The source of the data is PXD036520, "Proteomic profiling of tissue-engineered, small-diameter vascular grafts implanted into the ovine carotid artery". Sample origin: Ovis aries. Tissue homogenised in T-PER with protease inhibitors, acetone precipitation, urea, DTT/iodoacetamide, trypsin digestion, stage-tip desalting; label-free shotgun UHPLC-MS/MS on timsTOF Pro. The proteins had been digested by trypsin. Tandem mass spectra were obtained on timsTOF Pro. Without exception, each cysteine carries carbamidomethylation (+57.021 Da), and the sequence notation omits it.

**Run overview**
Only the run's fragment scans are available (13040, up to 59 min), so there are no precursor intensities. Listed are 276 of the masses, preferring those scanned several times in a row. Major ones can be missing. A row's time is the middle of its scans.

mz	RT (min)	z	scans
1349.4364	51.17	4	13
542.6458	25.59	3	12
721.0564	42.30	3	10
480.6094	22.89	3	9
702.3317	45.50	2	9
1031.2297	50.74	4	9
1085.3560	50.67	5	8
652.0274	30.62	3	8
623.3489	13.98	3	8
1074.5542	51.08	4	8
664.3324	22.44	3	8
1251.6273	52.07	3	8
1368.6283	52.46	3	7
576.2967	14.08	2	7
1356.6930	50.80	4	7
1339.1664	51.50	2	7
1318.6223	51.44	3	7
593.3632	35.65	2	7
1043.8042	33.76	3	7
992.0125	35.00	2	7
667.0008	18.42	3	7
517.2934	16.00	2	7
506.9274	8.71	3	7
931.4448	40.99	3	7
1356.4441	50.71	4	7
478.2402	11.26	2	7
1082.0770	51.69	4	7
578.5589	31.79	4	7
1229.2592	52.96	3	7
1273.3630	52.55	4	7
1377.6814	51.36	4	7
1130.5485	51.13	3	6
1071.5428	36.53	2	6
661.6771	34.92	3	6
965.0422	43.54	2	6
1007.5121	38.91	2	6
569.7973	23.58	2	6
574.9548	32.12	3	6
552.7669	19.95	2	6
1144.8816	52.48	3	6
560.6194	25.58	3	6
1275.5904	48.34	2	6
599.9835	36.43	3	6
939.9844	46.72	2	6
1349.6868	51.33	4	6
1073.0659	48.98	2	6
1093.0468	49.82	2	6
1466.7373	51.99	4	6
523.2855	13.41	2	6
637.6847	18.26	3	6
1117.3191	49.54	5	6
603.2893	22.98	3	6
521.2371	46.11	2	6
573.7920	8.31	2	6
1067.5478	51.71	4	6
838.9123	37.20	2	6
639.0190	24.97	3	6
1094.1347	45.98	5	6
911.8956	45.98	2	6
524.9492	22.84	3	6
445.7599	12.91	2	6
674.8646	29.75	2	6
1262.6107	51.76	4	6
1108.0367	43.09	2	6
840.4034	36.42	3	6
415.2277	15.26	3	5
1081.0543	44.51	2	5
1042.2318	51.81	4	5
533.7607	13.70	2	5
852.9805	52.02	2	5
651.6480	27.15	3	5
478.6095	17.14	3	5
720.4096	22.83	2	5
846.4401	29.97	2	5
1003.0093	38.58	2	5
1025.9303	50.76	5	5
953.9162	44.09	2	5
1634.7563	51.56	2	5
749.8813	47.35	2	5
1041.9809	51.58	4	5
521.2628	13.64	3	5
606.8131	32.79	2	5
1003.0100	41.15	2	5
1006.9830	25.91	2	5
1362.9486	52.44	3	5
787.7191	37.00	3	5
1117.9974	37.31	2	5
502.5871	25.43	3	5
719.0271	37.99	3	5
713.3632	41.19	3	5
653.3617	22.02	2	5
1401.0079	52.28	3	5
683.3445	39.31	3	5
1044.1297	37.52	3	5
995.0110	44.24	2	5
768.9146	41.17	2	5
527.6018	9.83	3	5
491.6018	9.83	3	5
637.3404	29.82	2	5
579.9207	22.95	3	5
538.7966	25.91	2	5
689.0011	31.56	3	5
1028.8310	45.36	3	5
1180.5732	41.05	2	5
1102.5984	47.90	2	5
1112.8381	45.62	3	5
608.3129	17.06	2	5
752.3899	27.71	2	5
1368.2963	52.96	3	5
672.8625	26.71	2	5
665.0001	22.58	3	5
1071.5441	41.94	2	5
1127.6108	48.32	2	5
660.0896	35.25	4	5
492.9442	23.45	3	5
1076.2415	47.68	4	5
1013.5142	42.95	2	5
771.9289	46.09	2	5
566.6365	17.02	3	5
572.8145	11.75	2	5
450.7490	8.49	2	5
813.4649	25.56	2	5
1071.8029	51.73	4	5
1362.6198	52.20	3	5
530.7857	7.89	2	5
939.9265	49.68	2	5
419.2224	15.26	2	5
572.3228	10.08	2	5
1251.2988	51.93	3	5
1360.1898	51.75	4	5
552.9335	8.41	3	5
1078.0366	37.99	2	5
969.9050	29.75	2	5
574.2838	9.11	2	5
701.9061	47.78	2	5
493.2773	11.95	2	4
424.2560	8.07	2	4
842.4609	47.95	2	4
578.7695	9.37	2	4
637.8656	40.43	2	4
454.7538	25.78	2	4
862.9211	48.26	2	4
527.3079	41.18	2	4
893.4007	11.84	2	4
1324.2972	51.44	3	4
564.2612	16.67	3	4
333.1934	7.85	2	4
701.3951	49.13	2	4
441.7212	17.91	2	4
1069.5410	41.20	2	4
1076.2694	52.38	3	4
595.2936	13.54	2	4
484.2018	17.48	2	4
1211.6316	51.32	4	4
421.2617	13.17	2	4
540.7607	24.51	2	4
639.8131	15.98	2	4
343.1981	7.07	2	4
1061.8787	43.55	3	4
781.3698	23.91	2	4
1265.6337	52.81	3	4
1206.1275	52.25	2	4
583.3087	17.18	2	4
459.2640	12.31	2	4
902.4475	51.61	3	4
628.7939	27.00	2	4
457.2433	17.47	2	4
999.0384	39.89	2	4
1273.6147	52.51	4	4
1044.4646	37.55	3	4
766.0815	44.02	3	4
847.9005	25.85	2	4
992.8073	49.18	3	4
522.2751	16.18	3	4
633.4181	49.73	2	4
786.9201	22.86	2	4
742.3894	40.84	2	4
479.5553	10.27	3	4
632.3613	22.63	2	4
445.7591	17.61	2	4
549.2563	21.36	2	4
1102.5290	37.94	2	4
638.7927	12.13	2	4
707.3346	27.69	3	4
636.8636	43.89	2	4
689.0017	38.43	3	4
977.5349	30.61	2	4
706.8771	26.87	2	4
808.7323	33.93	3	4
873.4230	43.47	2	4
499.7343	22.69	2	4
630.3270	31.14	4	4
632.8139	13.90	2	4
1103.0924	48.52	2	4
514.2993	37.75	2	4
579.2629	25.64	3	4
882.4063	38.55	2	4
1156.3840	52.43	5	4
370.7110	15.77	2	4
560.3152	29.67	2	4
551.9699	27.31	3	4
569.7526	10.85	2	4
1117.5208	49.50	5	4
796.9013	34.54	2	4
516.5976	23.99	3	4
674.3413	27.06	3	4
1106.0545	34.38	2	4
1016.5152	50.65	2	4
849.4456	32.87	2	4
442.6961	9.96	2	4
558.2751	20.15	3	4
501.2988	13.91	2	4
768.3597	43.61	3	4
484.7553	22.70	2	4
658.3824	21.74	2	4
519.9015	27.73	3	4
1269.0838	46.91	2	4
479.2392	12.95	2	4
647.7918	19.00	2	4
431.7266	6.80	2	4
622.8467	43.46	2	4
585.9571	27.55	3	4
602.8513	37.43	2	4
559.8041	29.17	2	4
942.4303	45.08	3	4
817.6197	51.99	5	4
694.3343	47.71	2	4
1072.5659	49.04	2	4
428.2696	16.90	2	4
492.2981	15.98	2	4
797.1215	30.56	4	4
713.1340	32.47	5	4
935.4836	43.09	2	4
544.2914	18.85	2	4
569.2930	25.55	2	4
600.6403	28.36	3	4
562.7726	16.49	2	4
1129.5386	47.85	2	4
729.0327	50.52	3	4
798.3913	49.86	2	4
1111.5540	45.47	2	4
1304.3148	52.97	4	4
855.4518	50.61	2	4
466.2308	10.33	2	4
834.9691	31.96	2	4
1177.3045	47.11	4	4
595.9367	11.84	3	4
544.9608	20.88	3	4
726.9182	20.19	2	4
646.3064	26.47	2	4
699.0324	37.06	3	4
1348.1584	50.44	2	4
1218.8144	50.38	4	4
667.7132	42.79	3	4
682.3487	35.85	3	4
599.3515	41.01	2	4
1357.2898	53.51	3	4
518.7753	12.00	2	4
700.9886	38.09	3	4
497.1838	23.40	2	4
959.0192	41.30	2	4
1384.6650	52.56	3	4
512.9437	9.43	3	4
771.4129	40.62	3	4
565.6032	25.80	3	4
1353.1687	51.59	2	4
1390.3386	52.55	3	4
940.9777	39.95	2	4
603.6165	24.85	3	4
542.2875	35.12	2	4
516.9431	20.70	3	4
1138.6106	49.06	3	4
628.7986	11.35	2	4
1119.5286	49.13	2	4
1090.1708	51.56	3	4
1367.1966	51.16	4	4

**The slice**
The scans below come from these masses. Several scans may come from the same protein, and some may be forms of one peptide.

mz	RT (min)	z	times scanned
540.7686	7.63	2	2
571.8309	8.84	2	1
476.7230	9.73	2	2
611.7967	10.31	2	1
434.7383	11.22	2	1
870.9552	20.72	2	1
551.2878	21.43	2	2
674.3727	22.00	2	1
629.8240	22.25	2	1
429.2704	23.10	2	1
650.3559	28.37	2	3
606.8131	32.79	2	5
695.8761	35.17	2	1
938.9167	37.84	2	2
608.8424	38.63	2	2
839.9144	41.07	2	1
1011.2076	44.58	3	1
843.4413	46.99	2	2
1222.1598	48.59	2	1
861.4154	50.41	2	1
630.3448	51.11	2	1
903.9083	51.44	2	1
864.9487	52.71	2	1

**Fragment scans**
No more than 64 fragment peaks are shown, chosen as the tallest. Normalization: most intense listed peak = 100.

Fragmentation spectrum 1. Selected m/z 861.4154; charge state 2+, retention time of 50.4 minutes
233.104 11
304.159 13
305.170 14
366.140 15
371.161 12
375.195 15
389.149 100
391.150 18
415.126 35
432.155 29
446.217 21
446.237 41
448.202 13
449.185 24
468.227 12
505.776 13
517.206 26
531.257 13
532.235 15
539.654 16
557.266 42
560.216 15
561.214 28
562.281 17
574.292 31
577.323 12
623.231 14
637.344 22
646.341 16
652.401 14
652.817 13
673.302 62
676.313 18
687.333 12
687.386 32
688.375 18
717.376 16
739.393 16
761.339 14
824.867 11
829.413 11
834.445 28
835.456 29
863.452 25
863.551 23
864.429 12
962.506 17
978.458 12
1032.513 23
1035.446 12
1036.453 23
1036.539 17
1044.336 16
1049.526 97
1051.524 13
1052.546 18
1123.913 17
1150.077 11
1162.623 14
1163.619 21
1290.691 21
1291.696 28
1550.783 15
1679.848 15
Labelled peaks: y2 (304.159); y3 (375.195); y4 (446.237); y5 (574.292); y6 (687.386); y7 (834.445); y8 (962.506); y9 (1049.526); y10 (1162.623); y11 (1290.691); y13 (1550.783); b3 (432.155); b4 (560.216); b5 (673.302); b8 (1035.446); y5-NH3 (557.266); y9-NH3 (1032.513); b3-NH3 (415.126); int MEQ (389.149); y11 M+1 (1291.696)
Proposed peptide: [Carbamyl]-QMEQISQFLQAAER (prob. 90%)
Source protein: Transgelin 2 (TAGLN2, A0AC11BGJ0)

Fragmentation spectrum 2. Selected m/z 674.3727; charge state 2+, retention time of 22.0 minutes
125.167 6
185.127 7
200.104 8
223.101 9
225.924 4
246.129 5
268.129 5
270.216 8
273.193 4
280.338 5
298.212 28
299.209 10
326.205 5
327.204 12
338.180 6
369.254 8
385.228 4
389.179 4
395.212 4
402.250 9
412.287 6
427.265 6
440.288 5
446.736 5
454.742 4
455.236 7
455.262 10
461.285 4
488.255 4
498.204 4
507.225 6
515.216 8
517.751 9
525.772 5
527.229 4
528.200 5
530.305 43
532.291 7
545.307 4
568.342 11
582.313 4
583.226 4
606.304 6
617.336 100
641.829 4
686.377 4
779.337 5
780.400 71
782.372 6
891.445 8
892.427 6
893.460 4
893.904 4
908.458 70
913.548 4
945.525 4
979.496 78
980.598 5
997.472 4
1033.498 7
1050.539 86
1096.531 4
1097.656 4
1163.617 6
Labelled peaks: y3 (402.250); y5 (530.305); y6 (617.336); y7 (780.400); y8 (908.458); y9 (979.496); y10 (1050.539); y10++ (525.772); y11 (1163.617); y11++ (582.313); b2 (185.127); b3 (298.212); b4 (369.254); b5 (440.288); b6 (568.342); y8-NH3 (891.445); y10-NH3 (1033.498); a3 (270.216); int AQ (200.104)
Proposed peptide: ALIAAQYSGAQVR (prob. 99%)
Source protein: Eukaryotic translation elongation factor 1 gamma (EEF1G, A0AC11C5R4)

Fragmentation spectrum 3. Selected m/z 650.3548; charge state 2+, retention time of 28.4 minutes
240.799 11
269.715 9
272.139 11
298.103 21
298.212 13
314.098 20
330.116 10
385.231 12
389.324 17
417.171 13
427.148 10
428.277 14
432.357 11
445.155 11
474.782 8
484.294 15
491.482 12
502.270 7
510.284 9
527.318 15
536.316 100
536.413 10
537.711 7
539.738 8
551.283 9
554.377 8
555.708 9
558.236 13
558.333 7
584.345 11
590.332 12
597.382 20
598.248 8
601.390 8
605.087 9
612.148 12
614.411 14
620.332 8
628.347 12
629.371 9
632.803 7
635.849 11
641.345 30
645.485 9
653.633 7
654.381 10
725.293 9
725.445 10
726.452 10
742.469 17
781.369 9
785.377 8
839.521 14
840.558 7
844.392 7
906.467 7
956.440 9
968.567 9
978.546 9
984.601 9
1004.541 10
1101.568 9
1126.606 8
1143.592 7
Labelled peaks: y5 (614.411); y6 (742.469); y7++ (428.277); y8 (984.601); y9++ (536.316); b4 (445.155); b5 (558.236); y3-NH3 (385.231); y4-NH3 (484.294); y5-NH3 (597.382); y6-NH3 (725.445); y9-H2O++ (527.318); b3-H2O (298.103); b4-H2O (427.148); b7-H2O (781.369); prec-H2O++ (641.345)
Proposed peptide: [Acetyl]-ADSELQLVARR (prob. 99%)
Source protein: Adenine phosphoribosyltransferase (APRT, A0AC11BQW5)

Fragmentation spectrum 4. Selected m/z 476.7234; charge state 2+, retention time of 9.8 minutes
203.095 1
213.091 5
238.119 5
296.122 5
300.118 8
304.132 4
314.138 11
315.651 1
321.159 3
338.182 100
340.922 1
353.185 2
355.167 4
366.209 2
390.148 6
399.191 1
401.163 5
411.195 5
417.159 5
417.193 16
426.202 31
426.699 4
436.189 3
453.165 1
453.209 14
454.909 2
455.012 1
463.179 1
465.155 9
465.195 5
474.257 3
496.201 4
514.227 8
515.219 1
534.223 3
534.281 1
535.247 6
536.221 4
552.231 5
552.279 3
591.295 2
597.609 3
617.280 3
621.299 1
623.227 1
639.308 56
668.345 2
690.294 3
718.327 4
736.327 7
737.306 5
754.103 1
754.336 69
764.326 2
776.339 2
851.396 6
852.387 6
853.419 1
Labelled peaks: y2 (338.182); y3 (453.209); y4 (552.279); y5 (639.308); y6 (754.336); y7 (851.396); y7++ (426.202); b3 (314.138); b4 (401.163); y2-NH3 (321.159); y3-NH3 (436.189); y4-NH3 (535.247); y5-H2O (621.299); y6-H2O (736.327); y6-NH3 (737.306); y7-H2O++ (417.193); b3-H2O (296.122); int PDS (300.118); int DSVD (417.159); int SVDY (465.195)
Proposed peptide: TPDSVDYR (prob. 99%)
Source protein: Aryl hydrocarbon receptor nuclear translocator (JEQ12_000816, A0A836D8A4)

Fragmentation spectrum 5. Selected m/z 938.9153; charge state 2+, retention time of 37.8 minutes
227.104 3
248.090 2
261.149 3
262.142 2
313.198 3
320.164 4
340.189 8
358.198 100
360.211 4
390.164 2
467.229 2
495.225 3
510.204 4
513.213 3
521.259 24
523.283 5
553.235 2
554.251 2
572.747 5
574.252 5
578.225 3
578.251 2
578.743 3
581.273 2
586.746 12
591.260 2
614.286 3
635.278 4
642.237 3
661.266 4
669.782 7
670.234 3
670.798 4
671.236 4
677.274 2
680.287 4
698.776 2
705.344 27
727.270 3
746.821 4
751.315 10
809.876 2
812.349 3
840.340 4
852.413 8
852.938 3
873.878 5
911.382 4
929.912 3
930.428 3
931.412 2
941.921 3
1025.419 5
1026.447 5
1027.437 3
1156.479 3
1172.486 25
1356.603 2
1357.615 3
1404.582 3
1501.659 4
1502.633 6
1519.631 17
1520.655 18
Labelled peaks: y2 (261.149); y3 (358.198); y4 (521.259); y6 (705.344); y7 (852.413); y14++ (809.876); b5 (510.204); b6 (670.234); b8 (840.340); b9 (911.382); b10 (1025.419); b10++ (513.213); b11 (1172.486); b11++ (586.746); b12++ (635.278); b14 (1519.631); y3-H2O (340.189); b13-H2O++ (669.782); b14-H2O++ (751.315); a6 (642.237); a8 (812.349); prec-H2O++ (929.912); int PE (227.104); int YPE (390.164); int FPSY (495.225); int PSYPE (574.252)
Proposed peptide: NSGNHCGIANFPSYPEI (prob. 99%)
Source protein: Aryl hydrocarbon receptor nuclear translocator (JEQ12_000816, A0A836D8A4)

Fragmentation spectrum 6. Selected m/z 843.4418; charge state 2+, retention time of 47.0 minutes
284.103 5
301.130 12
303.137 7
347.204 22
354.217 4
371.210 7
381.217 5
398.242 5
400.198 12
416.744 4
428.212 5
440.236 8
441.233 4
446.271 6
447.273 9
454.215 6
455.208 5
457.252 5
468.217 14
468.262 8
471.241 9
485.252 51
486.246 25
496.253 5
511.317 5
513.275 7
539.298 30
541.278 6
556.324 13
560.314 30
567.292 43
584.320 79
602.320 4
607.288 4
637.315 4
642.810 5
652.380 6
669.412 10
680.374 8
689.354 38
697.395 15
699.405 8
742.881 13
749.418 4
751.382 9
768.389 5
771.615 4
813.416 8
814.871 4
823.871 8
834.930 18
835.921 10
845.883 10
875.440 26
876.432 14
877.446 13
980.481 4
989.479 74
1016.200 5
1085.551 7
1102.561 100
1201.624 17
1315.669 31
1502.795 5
Labelled peaks: y3 (347.204); y4 (446.271); y5 (560.314); y6 (689.354); y7 (875.440); y8 (989.479); y9 (1102.561); y10 (1201.624); y11 (1315.669); y12++ (751.382); b3 (371.210); b4 (485.252); b5 (584.320); b6 (697.395); y8-H2O++ (486.246); y9-NH3 (1085.551); y12-NH3++ (742.881); b4-NH3 (468.217); b5-NH3 (567.292); b6-NH3 (680.374); b8-NH3 (980.481); a4 (457.252); a5 (556.324); a6 (669.412); prec-NH3++ (834.930); int WN (301.130); int WNV (400.198)
Proposed peptide: AIWNVINWENVTAR (prob. 99%)
Source protein: Superoxide dismutase (JEQ12_018981, A0A6P9FRH0)

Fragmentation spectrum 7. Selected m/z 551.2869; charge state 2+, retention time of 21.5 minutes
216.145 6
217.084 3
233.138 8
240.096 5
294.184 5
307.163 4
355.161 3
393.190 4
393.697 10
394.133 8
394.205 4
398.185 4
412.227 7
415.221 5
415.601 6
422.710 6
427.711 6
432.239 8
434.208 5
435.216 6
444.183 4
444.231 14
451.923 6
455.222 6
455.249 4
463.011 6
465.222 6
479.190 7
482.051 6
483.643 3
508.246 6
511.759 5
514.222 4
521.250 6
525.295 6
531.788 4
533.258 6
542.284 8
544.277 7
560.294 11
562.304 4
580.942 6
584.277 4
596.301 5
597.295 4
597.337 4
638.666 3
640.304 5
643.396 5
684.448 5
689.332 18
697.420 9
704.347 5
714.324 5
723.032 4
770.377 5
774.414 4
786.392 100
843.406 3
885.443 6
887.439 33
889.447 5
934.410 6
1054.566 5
Labelled peaks: y3 (432.239); y4 (560.294); y5 (689.332); y6 (786.392); y6++ (393.697); y7 (887.439); y7++ (444.231); b5 (542.284); y7-H2O++ (435.216); int PEQ (355.161)
Proposed peptide: TLTPEQWAR (prob. 99%)
Source protein: Uncharacterized protein (BOLA2B, A0AC11BSE9)

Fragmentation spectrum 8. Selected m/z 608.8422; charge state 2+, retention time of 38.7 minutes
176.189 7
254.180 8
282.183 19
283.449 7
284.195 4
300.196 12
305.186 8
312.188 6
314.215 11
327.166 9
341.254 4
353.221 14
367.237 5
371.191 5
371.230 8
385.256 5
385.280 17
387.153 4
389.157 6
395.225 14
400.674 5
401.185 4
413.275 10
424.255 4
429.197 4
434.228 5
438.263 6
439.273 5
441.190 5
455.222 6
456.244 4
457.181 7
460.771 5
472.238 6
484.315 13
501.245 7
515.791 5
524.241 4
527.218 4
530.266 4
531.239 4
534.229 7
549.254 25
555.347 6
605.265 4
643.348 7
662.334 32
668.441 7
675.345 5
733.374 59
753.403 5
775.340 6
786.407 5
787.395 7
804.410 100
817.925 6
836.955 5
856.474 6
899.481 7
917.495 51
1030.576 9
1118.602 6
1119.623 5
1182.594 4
Labelled peaks: y3 (305.186); y4 (434.228); y5 (549.254); y6 (662.334); y7 (733.374); y8 (804.410); y9 (917.495); y10 (1030.576); y10++ (515.791); b3 (300.196); b4 (413.275); b5 (484.315); b6 (555.347); b7 (668.441); y5-H2O (531.239); y8-H2O (786.407); y8-NH3 (787.395); y9-H2O (899.481); b3-H2O (282.183); a4 (385.280); int AAID (371.191); int AIDE (429.197)
Proposed peptide: VSILAAIDEASK (prob. 99%)
Source protein: Apolipoprotein A-I (APOA1, P15497, Bos taurus), a common contaminant

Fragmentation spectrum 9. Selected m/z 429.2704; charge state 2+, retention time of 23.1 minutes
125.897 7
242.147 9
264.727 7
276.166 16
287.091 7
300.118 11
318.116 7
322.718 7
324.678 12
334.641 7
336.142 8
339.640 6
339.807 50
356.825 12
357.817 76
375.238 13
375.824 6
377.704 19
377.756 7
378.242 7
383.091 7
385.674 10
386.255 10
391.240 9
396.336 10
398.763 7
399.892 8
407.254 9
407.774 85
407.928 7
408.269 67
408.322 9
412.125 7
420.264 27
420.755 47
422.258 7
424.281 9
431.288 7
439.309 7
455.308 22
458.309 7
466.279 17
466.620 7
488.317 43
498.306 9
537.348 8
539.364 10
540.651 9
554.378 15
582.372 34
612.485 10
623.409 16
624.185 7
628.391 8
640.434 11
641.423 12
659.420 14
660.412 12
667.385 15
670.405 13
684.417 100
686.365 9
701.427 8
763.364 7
Labelled peaks: y2 (276.166); y3 (375.238); y4 (488.317); y5++ (322.718); b5 (582.372); y6-NH3 (684.417); b4-NH3 (466.279); a5 (554.378); prec-H2O++ (420.264); prec-NH3++ (420.755)
Proposed peptide: [Carbamyl]-IGRLVTR (prob. 85%); another sequence or form (prob. 15%)
Source protein: Glyceraldehyde-3-phosphate dehydrogenase (GAPDH, Q28554)

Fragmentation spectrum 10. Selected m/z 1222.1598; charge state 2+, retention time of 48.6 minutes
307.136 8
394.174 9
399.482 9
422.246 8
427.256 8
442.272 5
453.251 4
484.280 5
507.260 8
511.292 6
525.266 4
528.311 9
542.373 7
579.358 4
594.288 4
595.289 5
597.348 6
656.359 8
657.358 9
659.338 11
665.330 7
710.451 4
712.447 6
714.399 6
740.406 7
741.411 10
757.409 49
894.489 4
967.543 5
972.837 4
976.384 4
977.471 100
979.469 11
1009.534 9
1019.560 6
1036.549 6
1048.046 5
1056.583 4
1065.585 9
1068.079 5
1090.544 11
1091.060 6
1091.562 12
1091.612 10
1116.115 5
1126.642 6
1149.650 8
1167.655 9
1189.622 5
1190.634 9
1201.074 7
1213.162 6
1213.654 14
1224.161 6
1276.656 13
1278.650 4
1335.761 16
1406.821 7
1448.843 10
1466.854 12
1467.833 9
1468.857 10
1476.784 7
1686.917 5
Labelled peaks: y3 (394.174); y4 (507.260); y5 (594.288); y6 (665.330); y10 (977.471); y11 (1090.544); y12 (1189.622); y13 (1276.656); y15 (1476.784); y17 (1686.917); y18++ (894.489); y21++ (1065.585); b4 (427.256); b5 (528.311); b6 (656.359); b7 (757.409); b9 (967.543); b11 (1167.655); b14 (1466.854); y21-H2O++ (1056.583); b10-H2O (1036.549); b11-H2O (1149.650); b13-H2O (1335.761); b14-H2O (1448.843); prec-H2O++ (1213.162); prec-NH3++ (1213.654)
Proposed peptide: DVVLTQTPLSLSVIPGGTASISCK (prob. 75%); another sequence or form (prob. 25%)

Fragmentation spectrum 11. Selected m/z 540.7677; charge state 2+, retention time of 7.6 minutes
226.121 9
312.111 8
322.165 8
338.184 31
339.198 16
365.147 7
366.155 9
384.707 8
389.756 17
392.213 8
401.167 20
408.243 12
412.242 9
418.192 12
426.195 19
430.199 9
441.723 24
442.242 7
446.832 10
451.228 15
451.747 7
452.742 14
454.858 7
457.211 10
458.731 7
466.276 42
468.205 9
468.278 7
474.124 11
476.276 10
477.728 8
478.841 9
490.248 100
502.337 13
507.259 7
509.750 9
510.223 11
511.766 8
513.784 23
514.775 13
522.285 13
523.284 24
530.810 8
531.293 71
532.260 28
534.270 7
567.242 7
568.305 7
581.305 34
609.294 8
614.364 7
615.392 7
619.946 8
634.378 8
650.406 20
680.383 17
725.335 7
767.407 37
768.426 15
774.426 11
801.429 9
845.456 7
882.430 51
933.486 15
Relative to scan 4, the neutral mass is about 128.09 Da heavier. The peaks in common include scan 4's b4. Shifted by that mass: scan 4's y2 to 466.276 (y3 here), y3 to 581.305 (y4 here), y4 to 680.383 (y5 here), y5 to 767.407 (y6 here), y6 to 882.430 (y7 here).
Labelled peaks: y3 (466.276); y4 (581.305); y5 (680.383); y6 (767.407); y7 (882.430); y7++ (441.723); y8++ (490.248); b4 (401.167); prec-NH3++ (532.260); int VDYR (534.270)
Proposed peptide: TPDSVDYRK (prob. 99%)
Source protein: Aryl hydrocarbon receptor nuclear translocator (JEQ12_000816, A0A836D8A4)

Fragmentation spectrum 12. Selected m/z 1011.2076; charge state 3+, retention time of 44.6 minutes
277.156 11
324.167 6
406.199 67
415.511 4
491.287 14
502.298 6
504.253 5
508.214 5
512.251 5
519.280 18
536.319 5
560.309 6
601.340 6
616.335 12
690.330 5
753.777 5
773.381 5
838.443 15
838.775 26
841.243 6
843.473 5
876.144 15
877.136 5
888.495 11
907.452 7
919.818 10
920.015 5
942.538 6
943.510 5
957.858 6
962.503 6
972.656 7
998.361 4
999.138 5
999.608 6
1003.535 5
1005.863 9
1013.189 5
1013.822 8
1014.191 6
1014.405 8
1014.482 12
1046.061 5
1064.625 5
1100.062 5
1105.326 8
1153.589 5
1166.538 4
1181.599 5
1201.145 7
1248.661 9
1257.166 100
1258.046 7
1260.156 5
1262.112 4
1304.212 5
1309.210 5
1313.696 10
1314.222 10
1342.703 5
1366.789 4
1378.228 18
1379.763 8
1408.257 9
Labelled peaks: y10 (942.538); y25++ (1257.166); y26++ (1313.696); y26+++ (876.144); y27++ (1378.228); b2 (277.156); b3 (406.199); b4 (519.280); b5 (616.335); b8 (907.452); y25-NH3++ (1248.661); a4 (491.287)
Proposed peptide: YIELPFGSEEALKEAVANKGPVSVGIDAK (prob. 60%); another sequence or form (prob. 40%)
Source protein: Aryl hydrocarbon receptor nuclear translocator (JEQ12_000816, A0A836D8A4), if the peptide is right

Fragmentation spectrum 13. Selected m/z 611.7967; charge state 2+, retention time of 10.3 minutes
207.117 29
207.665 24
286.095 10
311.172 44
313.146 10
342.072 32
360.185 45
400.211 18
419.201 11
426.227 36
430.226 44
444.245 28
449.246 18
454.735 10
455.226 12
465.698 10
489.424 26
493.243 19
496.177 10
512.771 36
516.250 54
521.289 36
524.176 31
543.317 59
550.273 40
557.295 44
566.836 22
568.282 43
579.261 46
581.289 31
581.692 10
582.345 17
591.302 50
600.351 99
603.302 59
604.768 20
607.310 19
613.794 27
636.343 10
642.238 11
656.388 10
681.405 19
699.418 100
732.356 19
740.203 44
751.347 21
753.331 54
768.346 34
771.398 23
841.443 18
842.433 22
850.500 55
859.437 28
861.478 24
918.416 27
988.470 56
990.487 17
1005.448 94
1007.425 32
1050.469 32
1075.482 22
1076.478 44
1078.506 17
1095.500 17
Labelled peaks: y4 (444.245); y5 (600.351); y6 (699.418); y7 (859.437); y7++ (430.226); y8 (988.470); y9++ (568.282); b4 (524.176); b8 (1005.448); b9 (1076.478); y4-H2O (426.227); y5-H2O (582.345); y6-H2O (681.405); y7-H2O (841.443); y7-NH3 (842.433)
Proposed peptide: SFECVRPEAK (prob. 99%)
Source protein: Complement factor I (CFI, A0AC11CI71)

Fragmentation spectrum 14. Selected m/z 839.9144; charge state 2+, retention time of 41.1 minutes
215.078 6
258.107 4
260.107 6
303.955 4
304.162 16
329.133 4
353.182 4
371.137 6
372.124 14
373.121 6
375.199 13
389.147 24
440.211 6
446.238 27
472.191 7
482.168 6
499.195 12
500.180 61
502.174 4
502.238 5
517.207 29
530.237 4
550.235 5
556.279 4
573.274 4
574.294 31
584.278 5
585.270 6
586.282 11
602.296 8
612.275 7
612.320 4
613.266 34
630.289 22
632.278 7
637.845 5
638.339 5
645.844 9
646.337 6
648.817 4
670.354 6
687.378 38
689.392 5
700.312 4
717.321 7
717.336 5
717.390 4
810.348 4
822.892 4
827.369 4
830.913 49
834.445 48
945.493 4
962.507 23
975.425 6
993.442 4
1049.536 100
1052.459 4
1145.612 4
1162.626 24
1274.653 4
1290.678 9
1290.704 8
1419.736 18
Against scan 1, this peptide measures about 43.00 Da lighter. Shared peaks include scan 1's y4, y5, y6, y7, y8, y9, y10 and y11. Shifted by that mass: that scan's b3 to 389.147, b4 to 517.207, b5 to 630.289.
Labelled peaks: y2 (304.162); y3 (375.199); y4 (446.238); y5 (574.294); y6 (687.378); y7 (834.445); y8 (962.507); y9 (1049.536); y10 (1162.626); y11 (1290.678); y11++ (645.844); y12 (1419.736); b2 (260.107); b3 (389.147); b4 (517.207); b5 (630.289); b6 (717.321); y5-H2O (556.279); y6-NH3 (670.354); b3-H2O (371.137); b3-NH3 (372.124); b4-H2O (499.195); b4-NH3 (500.180); b5-H2O (612.275); b5-NH3 (613.266); b7-H2O (827.369); b8-NH3 (975.425); a5 (602.296); prec-H2O++ (830.913); int EQ (258.107)
Proposed peptide: QMEQISQFLQAAER (prob. 99%)
Source protein: Transgelin 2 (TAGLN2, A0AC11BGJ0)

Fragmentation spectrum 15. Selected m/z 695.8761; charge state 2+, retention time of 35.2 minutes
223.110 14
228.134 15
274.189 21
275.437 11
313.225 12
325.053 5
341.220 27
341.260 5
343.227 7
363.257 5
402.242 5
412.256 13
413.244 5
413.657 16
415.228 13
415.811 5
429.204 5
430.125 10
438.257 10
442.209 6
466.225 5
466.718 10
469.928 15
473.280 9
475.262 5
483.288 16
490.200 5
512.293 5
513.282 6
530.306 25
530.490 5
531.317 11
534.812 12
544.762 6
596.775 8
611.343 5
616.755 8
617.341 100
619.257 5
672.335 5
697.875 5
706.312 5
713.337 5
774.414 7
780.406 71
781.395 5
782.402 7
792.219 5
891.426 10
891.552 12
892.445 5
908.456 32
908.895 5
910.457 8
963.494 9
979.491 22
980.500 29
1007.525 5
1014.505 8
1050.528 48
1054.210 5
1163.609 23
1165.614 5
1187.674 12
Compared with scan 2, the neutral mass is about 43.01 Da heavier. The peaks in common include that scan's y3, y5, y6, y7, y8, y9, y10 and y11. Moved by the same mass: that scan's b2 to 228.134, b3 to 341.220, b4 to 412.256, b5 to 483.288, b6 to 611.343.
Labelled peaks: y2 (274.189); y3 (402.242); y4 (473.280); y5 (530.306); y6 (617.341); y7 (780.406); y8 (908.456); y9 (979.491); y10 (1050.528); y11 (1163.609); b2 (228.134); b3 (341.220); b4 (412.256); b5 (483.288); b6 (611.343); b7 (774.414); y5-NH3 (513.282); y8-NH3 (891.426); a3 (313.225)
Proposed peptide: [Carbamyl]-ALIAAQYSGAQVR (prob. 90%)
Source protein: Eukaryotic translation elongation factor 1 gamma (EEF1G, A0AC11C5R4)

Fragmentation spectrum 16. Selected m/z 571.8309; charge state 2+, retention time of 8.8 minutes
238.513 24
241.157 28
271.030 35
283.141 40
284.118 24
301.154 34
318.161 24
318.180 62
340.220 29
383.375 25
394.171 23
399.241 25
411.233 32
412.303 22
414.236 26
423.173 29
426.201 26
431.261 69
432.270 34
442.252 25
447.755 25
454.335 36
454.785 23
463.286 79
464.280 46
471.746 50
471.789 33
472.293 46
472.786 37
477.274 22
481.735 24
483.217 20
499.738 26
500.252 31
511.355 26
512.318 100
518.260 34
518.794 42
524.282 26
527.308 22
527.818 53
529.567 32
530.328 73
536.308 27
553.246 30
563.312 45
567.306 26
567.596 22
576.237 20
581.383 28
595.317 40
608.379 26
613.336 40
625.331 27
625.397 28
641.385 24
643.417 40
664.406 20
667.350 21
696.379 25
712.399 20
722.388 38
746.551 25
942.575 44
Labelled peaks: y3 (318.180); y4 (431.261); y5 (530.328); y6 (643.417); y9 (942.575); y9++ (471.789); y10++ (536.308); b5 (500.252); b6 (613.336); b7 (712.399); y3-NH3 (301.154); y4-NH3 (414.236); y9-NH3++ (463.286); y10-H2O++ (527.308); b5-NH3 (483.217); b6-H2O (595.317); prec-NH3++ (563.312)
Proposed peptide: AENGKLVINGK (prob. 99%)
Source protein: Glyceraldehyde-3-phosphate dehydrogenase (GAPDH, Q28554)

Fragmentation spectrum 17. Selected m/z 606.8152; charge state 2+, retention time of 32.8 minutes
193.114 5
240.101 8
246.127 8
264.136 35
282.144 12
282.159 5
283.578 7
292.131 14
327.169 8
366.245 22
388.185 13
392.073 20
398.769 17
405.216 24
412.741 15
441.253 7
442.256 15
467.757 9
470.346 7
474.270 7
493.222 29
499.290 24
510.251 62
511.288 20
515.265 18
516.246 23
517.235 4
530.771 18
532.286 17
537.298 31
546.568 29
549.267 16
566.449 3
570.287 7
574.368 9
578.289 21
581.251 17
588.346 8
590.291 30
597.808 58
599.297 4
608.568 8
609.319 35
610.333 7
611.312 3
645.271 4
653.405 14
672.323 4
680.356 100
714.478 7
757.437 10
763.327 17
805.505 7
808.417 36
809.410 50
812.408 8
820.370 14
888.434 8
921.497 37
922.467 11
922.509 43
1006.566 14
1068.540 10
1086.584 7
Labelled peaks: y4 (510.251); y5 (609.319); y6 (680.356); y7 (808.417); y8 (921.497); b2 (292.131); b3 (405.216); y4-NH3 (493.222); b3-NH3 (388.185); b4-H2O (515.265); b4-NH3 (516.246); a2 (264.136); prec-H2O++ (597.808)
Proposed peptide: QYLQAVGMFR (prob. 99%)
Source protein: Cytoplasmic aconitate hydratase (JEQ12_009311, A0A836AM81)

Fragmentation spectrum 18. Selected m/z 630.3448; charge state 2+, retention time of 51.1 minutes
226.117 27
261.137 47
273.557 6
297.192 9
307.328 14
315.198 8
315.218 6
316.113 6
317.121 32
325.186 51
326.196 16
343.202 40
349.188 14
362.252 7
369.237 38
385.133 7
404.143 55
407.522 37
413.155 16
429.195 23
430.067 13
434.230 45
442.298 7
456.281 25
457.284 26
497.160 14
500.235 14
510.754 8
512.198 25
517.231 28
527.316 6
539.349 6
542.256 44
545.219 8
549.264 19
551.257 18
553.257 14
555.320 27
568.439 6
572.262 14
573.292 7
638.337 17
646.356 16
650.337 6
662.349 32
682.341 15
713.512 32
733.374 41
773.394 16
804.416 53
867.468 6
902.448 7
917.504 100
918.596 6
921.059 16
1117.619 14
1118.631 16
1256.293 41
Labelled peaks: y4 (434.230); y5 (549.264); y6 (662.349); y7 (733.374); y8 (804.416); y9 (917.504); y11 (1117.619); b3 (343.202); b4 (456.281); b5 (527.316); b3-H2O (325.186); a3 (315.198); y11 M+1 (1118.631)
Proposed peptide: [Carbamyl]-VSILAAIDEASK (prob. 40%); another sequence or form (prob. 60%)
Source protein: Apolipoprotein A-I (APOA1, P15497, Bos taurus), a common contaminant, if the peptide is right

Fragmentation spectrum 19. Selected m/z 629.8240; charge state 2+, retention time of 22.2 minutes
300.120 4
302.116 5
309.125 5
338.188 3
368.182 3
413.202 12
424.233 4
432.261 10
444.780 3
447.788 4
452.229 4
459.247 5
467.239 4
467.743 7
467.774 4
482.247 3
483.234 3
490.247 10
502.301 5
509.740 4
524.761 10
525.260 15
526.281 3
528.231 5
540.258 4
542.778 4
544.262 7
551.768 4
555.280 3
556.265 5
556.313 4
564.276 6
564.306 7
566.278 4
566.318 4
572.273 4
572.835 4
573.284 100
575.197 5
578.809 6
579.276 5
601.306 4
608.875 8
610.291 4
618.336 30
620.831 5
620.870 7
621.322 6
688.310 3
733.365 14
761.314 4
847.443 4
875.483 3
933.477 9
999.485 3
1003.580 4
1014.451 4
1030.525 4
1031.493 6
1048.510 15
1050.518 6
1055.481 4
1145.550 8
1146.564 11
Labelled peaks: y3 (432.261); y4 (618.336); y5 (733.365); y7 (933.477); y7++ (467.239); y8 (1048.510); y8++ (524.761); y9 (1145.550); y9++ (573.284); b4 (413.202); b5 (526.281); y4-NH3 (601.306); y8-NH3 (1031.493); y9-H2O++ (564.276); prec-H2O++ (620.831); prec-NH3++ (621.322); int PDS (300.120); int DW (302.116); int PDSLD (528.231)
Proposed peptide: LPDSLDWREK (prob. 99%)
Source protein: Aryl hydrocarbon receptor nuclear translocator (JEQ12_000816, A0A836D8A4)

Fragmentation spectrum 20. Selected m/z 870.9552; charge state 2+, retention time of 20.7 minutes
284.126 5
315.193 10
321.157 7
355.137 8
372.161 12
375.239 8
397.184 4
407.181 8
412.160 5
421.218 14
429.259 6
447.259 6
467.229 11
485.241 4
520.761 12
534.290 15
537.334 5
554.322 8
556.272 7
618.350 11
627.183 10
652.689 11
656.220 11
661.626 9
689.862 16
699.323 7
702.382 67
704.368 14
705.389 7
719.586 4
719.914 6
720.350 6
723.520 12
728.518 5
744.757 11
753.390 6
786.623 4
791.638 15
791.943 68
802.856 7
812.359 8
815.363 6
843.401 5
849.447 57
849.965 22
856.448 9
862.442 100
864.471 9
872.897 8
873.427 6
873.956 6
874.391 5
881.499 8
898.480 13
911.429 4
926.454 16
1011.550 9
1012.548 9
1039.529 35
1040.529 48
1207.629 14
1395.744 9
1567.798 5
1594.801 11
Labelled peaks: y5 (447.259); y6 (534.290); y8 (702.382); y17++ (791.943); b3 (372.161); b7 (699.323); b9 (926.454); b10 (1039.529); b12 (1207.629); b17 (1594.801); b3-NH3 (355.137); b4-NH3 (412.160); b16-H2O++ (753.390); prec-NH3++ (862.442); int PASTGA (485.241)
Proposed peptide: [Carbamyl]-DGRGAAQNIIPASTGAAK (prob. 35%); another sequence or form (prob. 65%)
Source protein: Glyceraldehyde-3-phosphate dehydrogenase (GAPDH, Q28554), if the peptide is right

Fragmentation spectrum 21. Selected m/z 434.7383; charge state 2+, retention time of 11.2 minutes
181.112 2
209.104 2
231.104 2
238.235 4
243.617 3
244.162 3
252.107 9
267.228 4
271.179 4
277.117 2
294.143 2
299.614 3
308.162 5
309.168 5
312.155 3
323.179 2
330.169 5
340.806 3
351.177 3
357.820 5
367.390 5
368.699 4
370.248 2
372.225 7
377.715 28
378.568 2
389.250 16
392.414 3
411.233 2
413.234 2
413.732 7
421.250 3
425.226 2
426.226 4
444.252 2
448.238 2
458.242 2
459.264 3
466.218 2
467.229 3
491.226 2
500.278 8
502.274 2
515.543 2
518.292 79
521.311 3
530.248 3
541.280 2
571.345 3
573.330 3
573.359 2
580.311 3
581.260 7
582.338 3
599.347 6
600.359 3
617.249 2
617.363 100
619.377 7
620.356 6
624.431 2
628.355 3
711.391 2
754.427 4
Labelled peaks: y3 (389.250); y4 (518.292); y5 (617.363); y6 (754.427); y6++ (377.715); b2 (252.107); b3 (351.177); b5 (581.260); y2-NH3 (271.179); y3-NH3 (372.225); y4-H2O (500.278); y5-H2O (599.347); a3 (323.179); prec-NH3++ (426.226)
Proposed peptide: [Carbamyl]-AHVETLR (prob. 90%)
Source protein: Apolipoprotein A-I (APOA1, P15497, Bos taurus), a common contaminant

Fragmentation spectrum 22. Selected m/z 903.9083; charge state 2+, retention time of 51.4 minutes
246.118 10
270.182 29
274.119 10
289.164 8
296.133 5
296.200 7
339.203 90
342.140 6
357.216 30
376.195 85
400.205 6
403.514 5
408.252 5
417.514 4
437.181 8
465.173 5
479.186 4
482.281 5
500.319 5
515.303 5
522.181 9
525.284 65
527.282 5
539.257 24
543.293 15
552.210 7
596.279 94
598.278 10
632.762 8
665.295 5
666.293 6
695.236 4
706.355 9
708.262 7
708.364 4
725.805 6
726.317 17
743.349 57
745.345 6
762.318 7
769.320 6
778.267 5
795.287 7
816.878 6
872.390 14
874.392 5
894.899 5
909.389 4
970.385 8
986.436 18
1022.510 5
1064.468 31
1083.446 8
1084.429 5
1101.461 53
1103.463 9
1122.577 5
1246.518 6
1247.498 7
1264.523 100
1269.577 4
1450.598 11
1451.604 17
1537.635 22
Labelled peaks: y2 (289.164); y3 (376.195); y4 (539.257); y5 (596.279); y6 (743.349); y7 (872.390); y8 (986.436); y9 (1101.461); y10 (1264.523); y10++ (632.762); y11 (1450.598); y11++ (725.805); y12 (1537.635); y12++ (769.320); b2 (270.182); b3 (357.216); b4 (543.293); b5 (706.355); b8 (1064.468); y6-NH3 (726.317); y9-H2O (1083.446); y9-NH3 (1084.429); y10-H2O (1246.518); y10-NH3 (1247.498); b3-H2O (339.203); b4-H2O (525.284); prec-H2O++ (894.899); int SW (274.119); int SWY (437.181); int YDNE (522.181); int SWYD (552.210); y11 M+1 (1451.604)
Proposed peptide: [Carbamyl]-LISWYDNEFGYSNR (prob. 90%)
Source protein: Glyceraldehyde-3-phosphate dehydrogenase (GAPDH, Q28554)

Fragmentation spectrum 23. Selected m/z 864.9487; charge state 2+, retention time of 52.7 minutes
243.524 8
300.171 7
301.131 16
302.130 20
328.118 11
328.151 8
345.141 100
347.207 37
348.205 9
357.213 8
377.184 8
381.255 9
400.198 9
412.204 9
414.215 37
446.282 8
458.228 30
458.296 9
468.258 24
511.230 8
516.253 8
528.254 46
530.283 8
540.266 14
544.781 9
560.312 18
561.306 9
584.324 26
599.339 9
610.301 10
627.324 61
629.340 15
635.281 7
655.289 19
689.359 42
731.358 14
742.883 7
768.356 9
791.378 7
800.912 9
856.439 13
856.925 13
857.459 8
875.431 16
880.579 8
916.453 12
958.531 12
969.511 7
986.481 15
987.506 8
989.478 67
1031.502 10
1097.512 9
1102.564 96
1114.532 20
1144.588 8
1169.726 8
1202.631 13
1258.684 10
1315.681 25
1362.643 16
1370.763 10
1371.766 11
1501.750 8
Relative to scan 6, the neutral mass is about 43.01 Da heavier. Shared peaks include that scan's y3, y5, y6, y7, y8, y9 and y11. Moved by the same mass: that scan's b3 to 414.215, b4 to 528.254, b5 to 627.324.
Labelled peaks: y3 (347.207); y5 (560.312); y6 (689.359); y7 (875.431); y8 (989.478); y9 (1102.564); y11 (1315.681); y12 (1501.750); b3 (414.215); b4 (528.254); b5 (627.324); b4-NH3 (511.230); b5-NH3 (610.301); prec-NH3++ (856.439); int IW (300.171); int WN (301.131); int WNV (400.198)
Proposed peptide: [Carbamyl]-AIWNVINWENVTAR (prob. 90%)
Source protein: Superoxide dismutase (JEQ12_018981, A0A6P9FRH0)

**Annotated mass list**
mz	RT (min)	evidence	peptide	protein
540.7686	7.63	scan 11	TPDSVDYRK	Aryl hydrocarbon receptor nuclear translocator (A0A836D8A4)
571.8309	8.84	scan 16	AENGKLVINGK	GAPDH
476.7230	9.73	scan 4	TPDSVDYR	Aryl hydrocarbon receptor nuclear translocator (A0A836D8A4)
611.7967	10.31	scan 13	SFECVRPEAK	CFI
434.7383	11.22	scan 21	[Carbamyl]-AHVETLR	APOA1 of Bos taurus, a contaminant
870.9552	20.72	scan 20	[Carbamyl]-DGRGAAQNIIPASTGAAK (only a guess)	GAPDH, if the peptide is right
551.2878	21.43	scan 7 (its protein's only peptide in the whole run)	TLTPEQWAR	BOLA2B (rests on one peptide)
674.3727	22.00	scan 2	ALIAAQYSGAQVR	EEF1G
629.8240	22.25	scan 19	LPDSLDWREK	Aryl hydrocarbon receptor nuclear translocator (A0A836D8A4)
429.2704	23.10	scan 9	[Carbamyl]-IGRLVTR	GAPDH
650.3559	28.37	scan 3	[Acetyl]-ADSELQLVARR	APRT
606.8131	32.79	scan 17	QYLQAVGMFR	Cytoplasmic aconitate hydratase (A0A836AM81)
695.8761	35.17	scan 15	[Carbamyl]-ALIAAQYSGAQVR	EEF1G
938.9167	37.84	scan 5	NSGNHCGIANFPSYPEI	Aryl hydrocarbon receptor nuclear translocator (A0A836D8A4)
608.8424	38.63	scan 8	VSILAAIDEASK	APOA1 of Bos taurus, a contaminant
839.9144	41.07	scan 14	QMEQISQFLQAAER	TAGLN2
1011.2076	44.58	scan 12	YIELPFGSEEALKEAVANKGPVSVGIDAK (uncertain)	Aryl hydrocarbon receptor nuclear translocator (A0A836D8A4), if the peptide is right
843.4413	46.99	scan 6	AIWNVINWENVTAR	Superoxide dismutase (A0A6P9FRH0)
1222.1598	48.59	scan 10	DVVLTQTPLSLSVIPGGTASISCK (uncertain)	-
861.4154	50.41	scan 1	[Carbamyl]-QMEQISQFLQAAER	TAGLN2
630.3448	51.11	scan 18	[Carbamyl]-VSILAAIDEASK (only a guess)	APOA1 of Bos taurus, a contaminant, if the peptide is right
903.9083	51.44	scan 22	[Carbamyl]-LISWYDNEFGYSNR	GAPDH
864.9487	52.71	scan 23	[Carbamyl]-AIWNVINWENVTAR	Superoxide dismutase (A0A6P9FRH0)

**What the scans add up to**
- Scans 4, 5, 11 and 19: 4 peptides of Aryl hydrocarbon receptor nuclear translocator (JEQ12_000816, A0A836D8A4). These scans cover residues 836-844, 1133-1142 and 1333-1349 of its 1349 residues. Scan 12 may belong here too.
- Scans 8 and 21: 2 peptides of Apolipoprotein A-I (APOA1, P15497, Bos taurus), a common contaminant. These scans cover residues 177-183 and 249-260 of its 265 residues. Scan 18 may belong here too.
- Scans 9, 16 and 22: 3 peptides of Glyceraldehyde-3-phosphate dehydrogenase (GAPDH, Q28554). These scans cover residues 1-7, 49-59 and 297-310 of its 322 residues. Scan 20 may belong here too.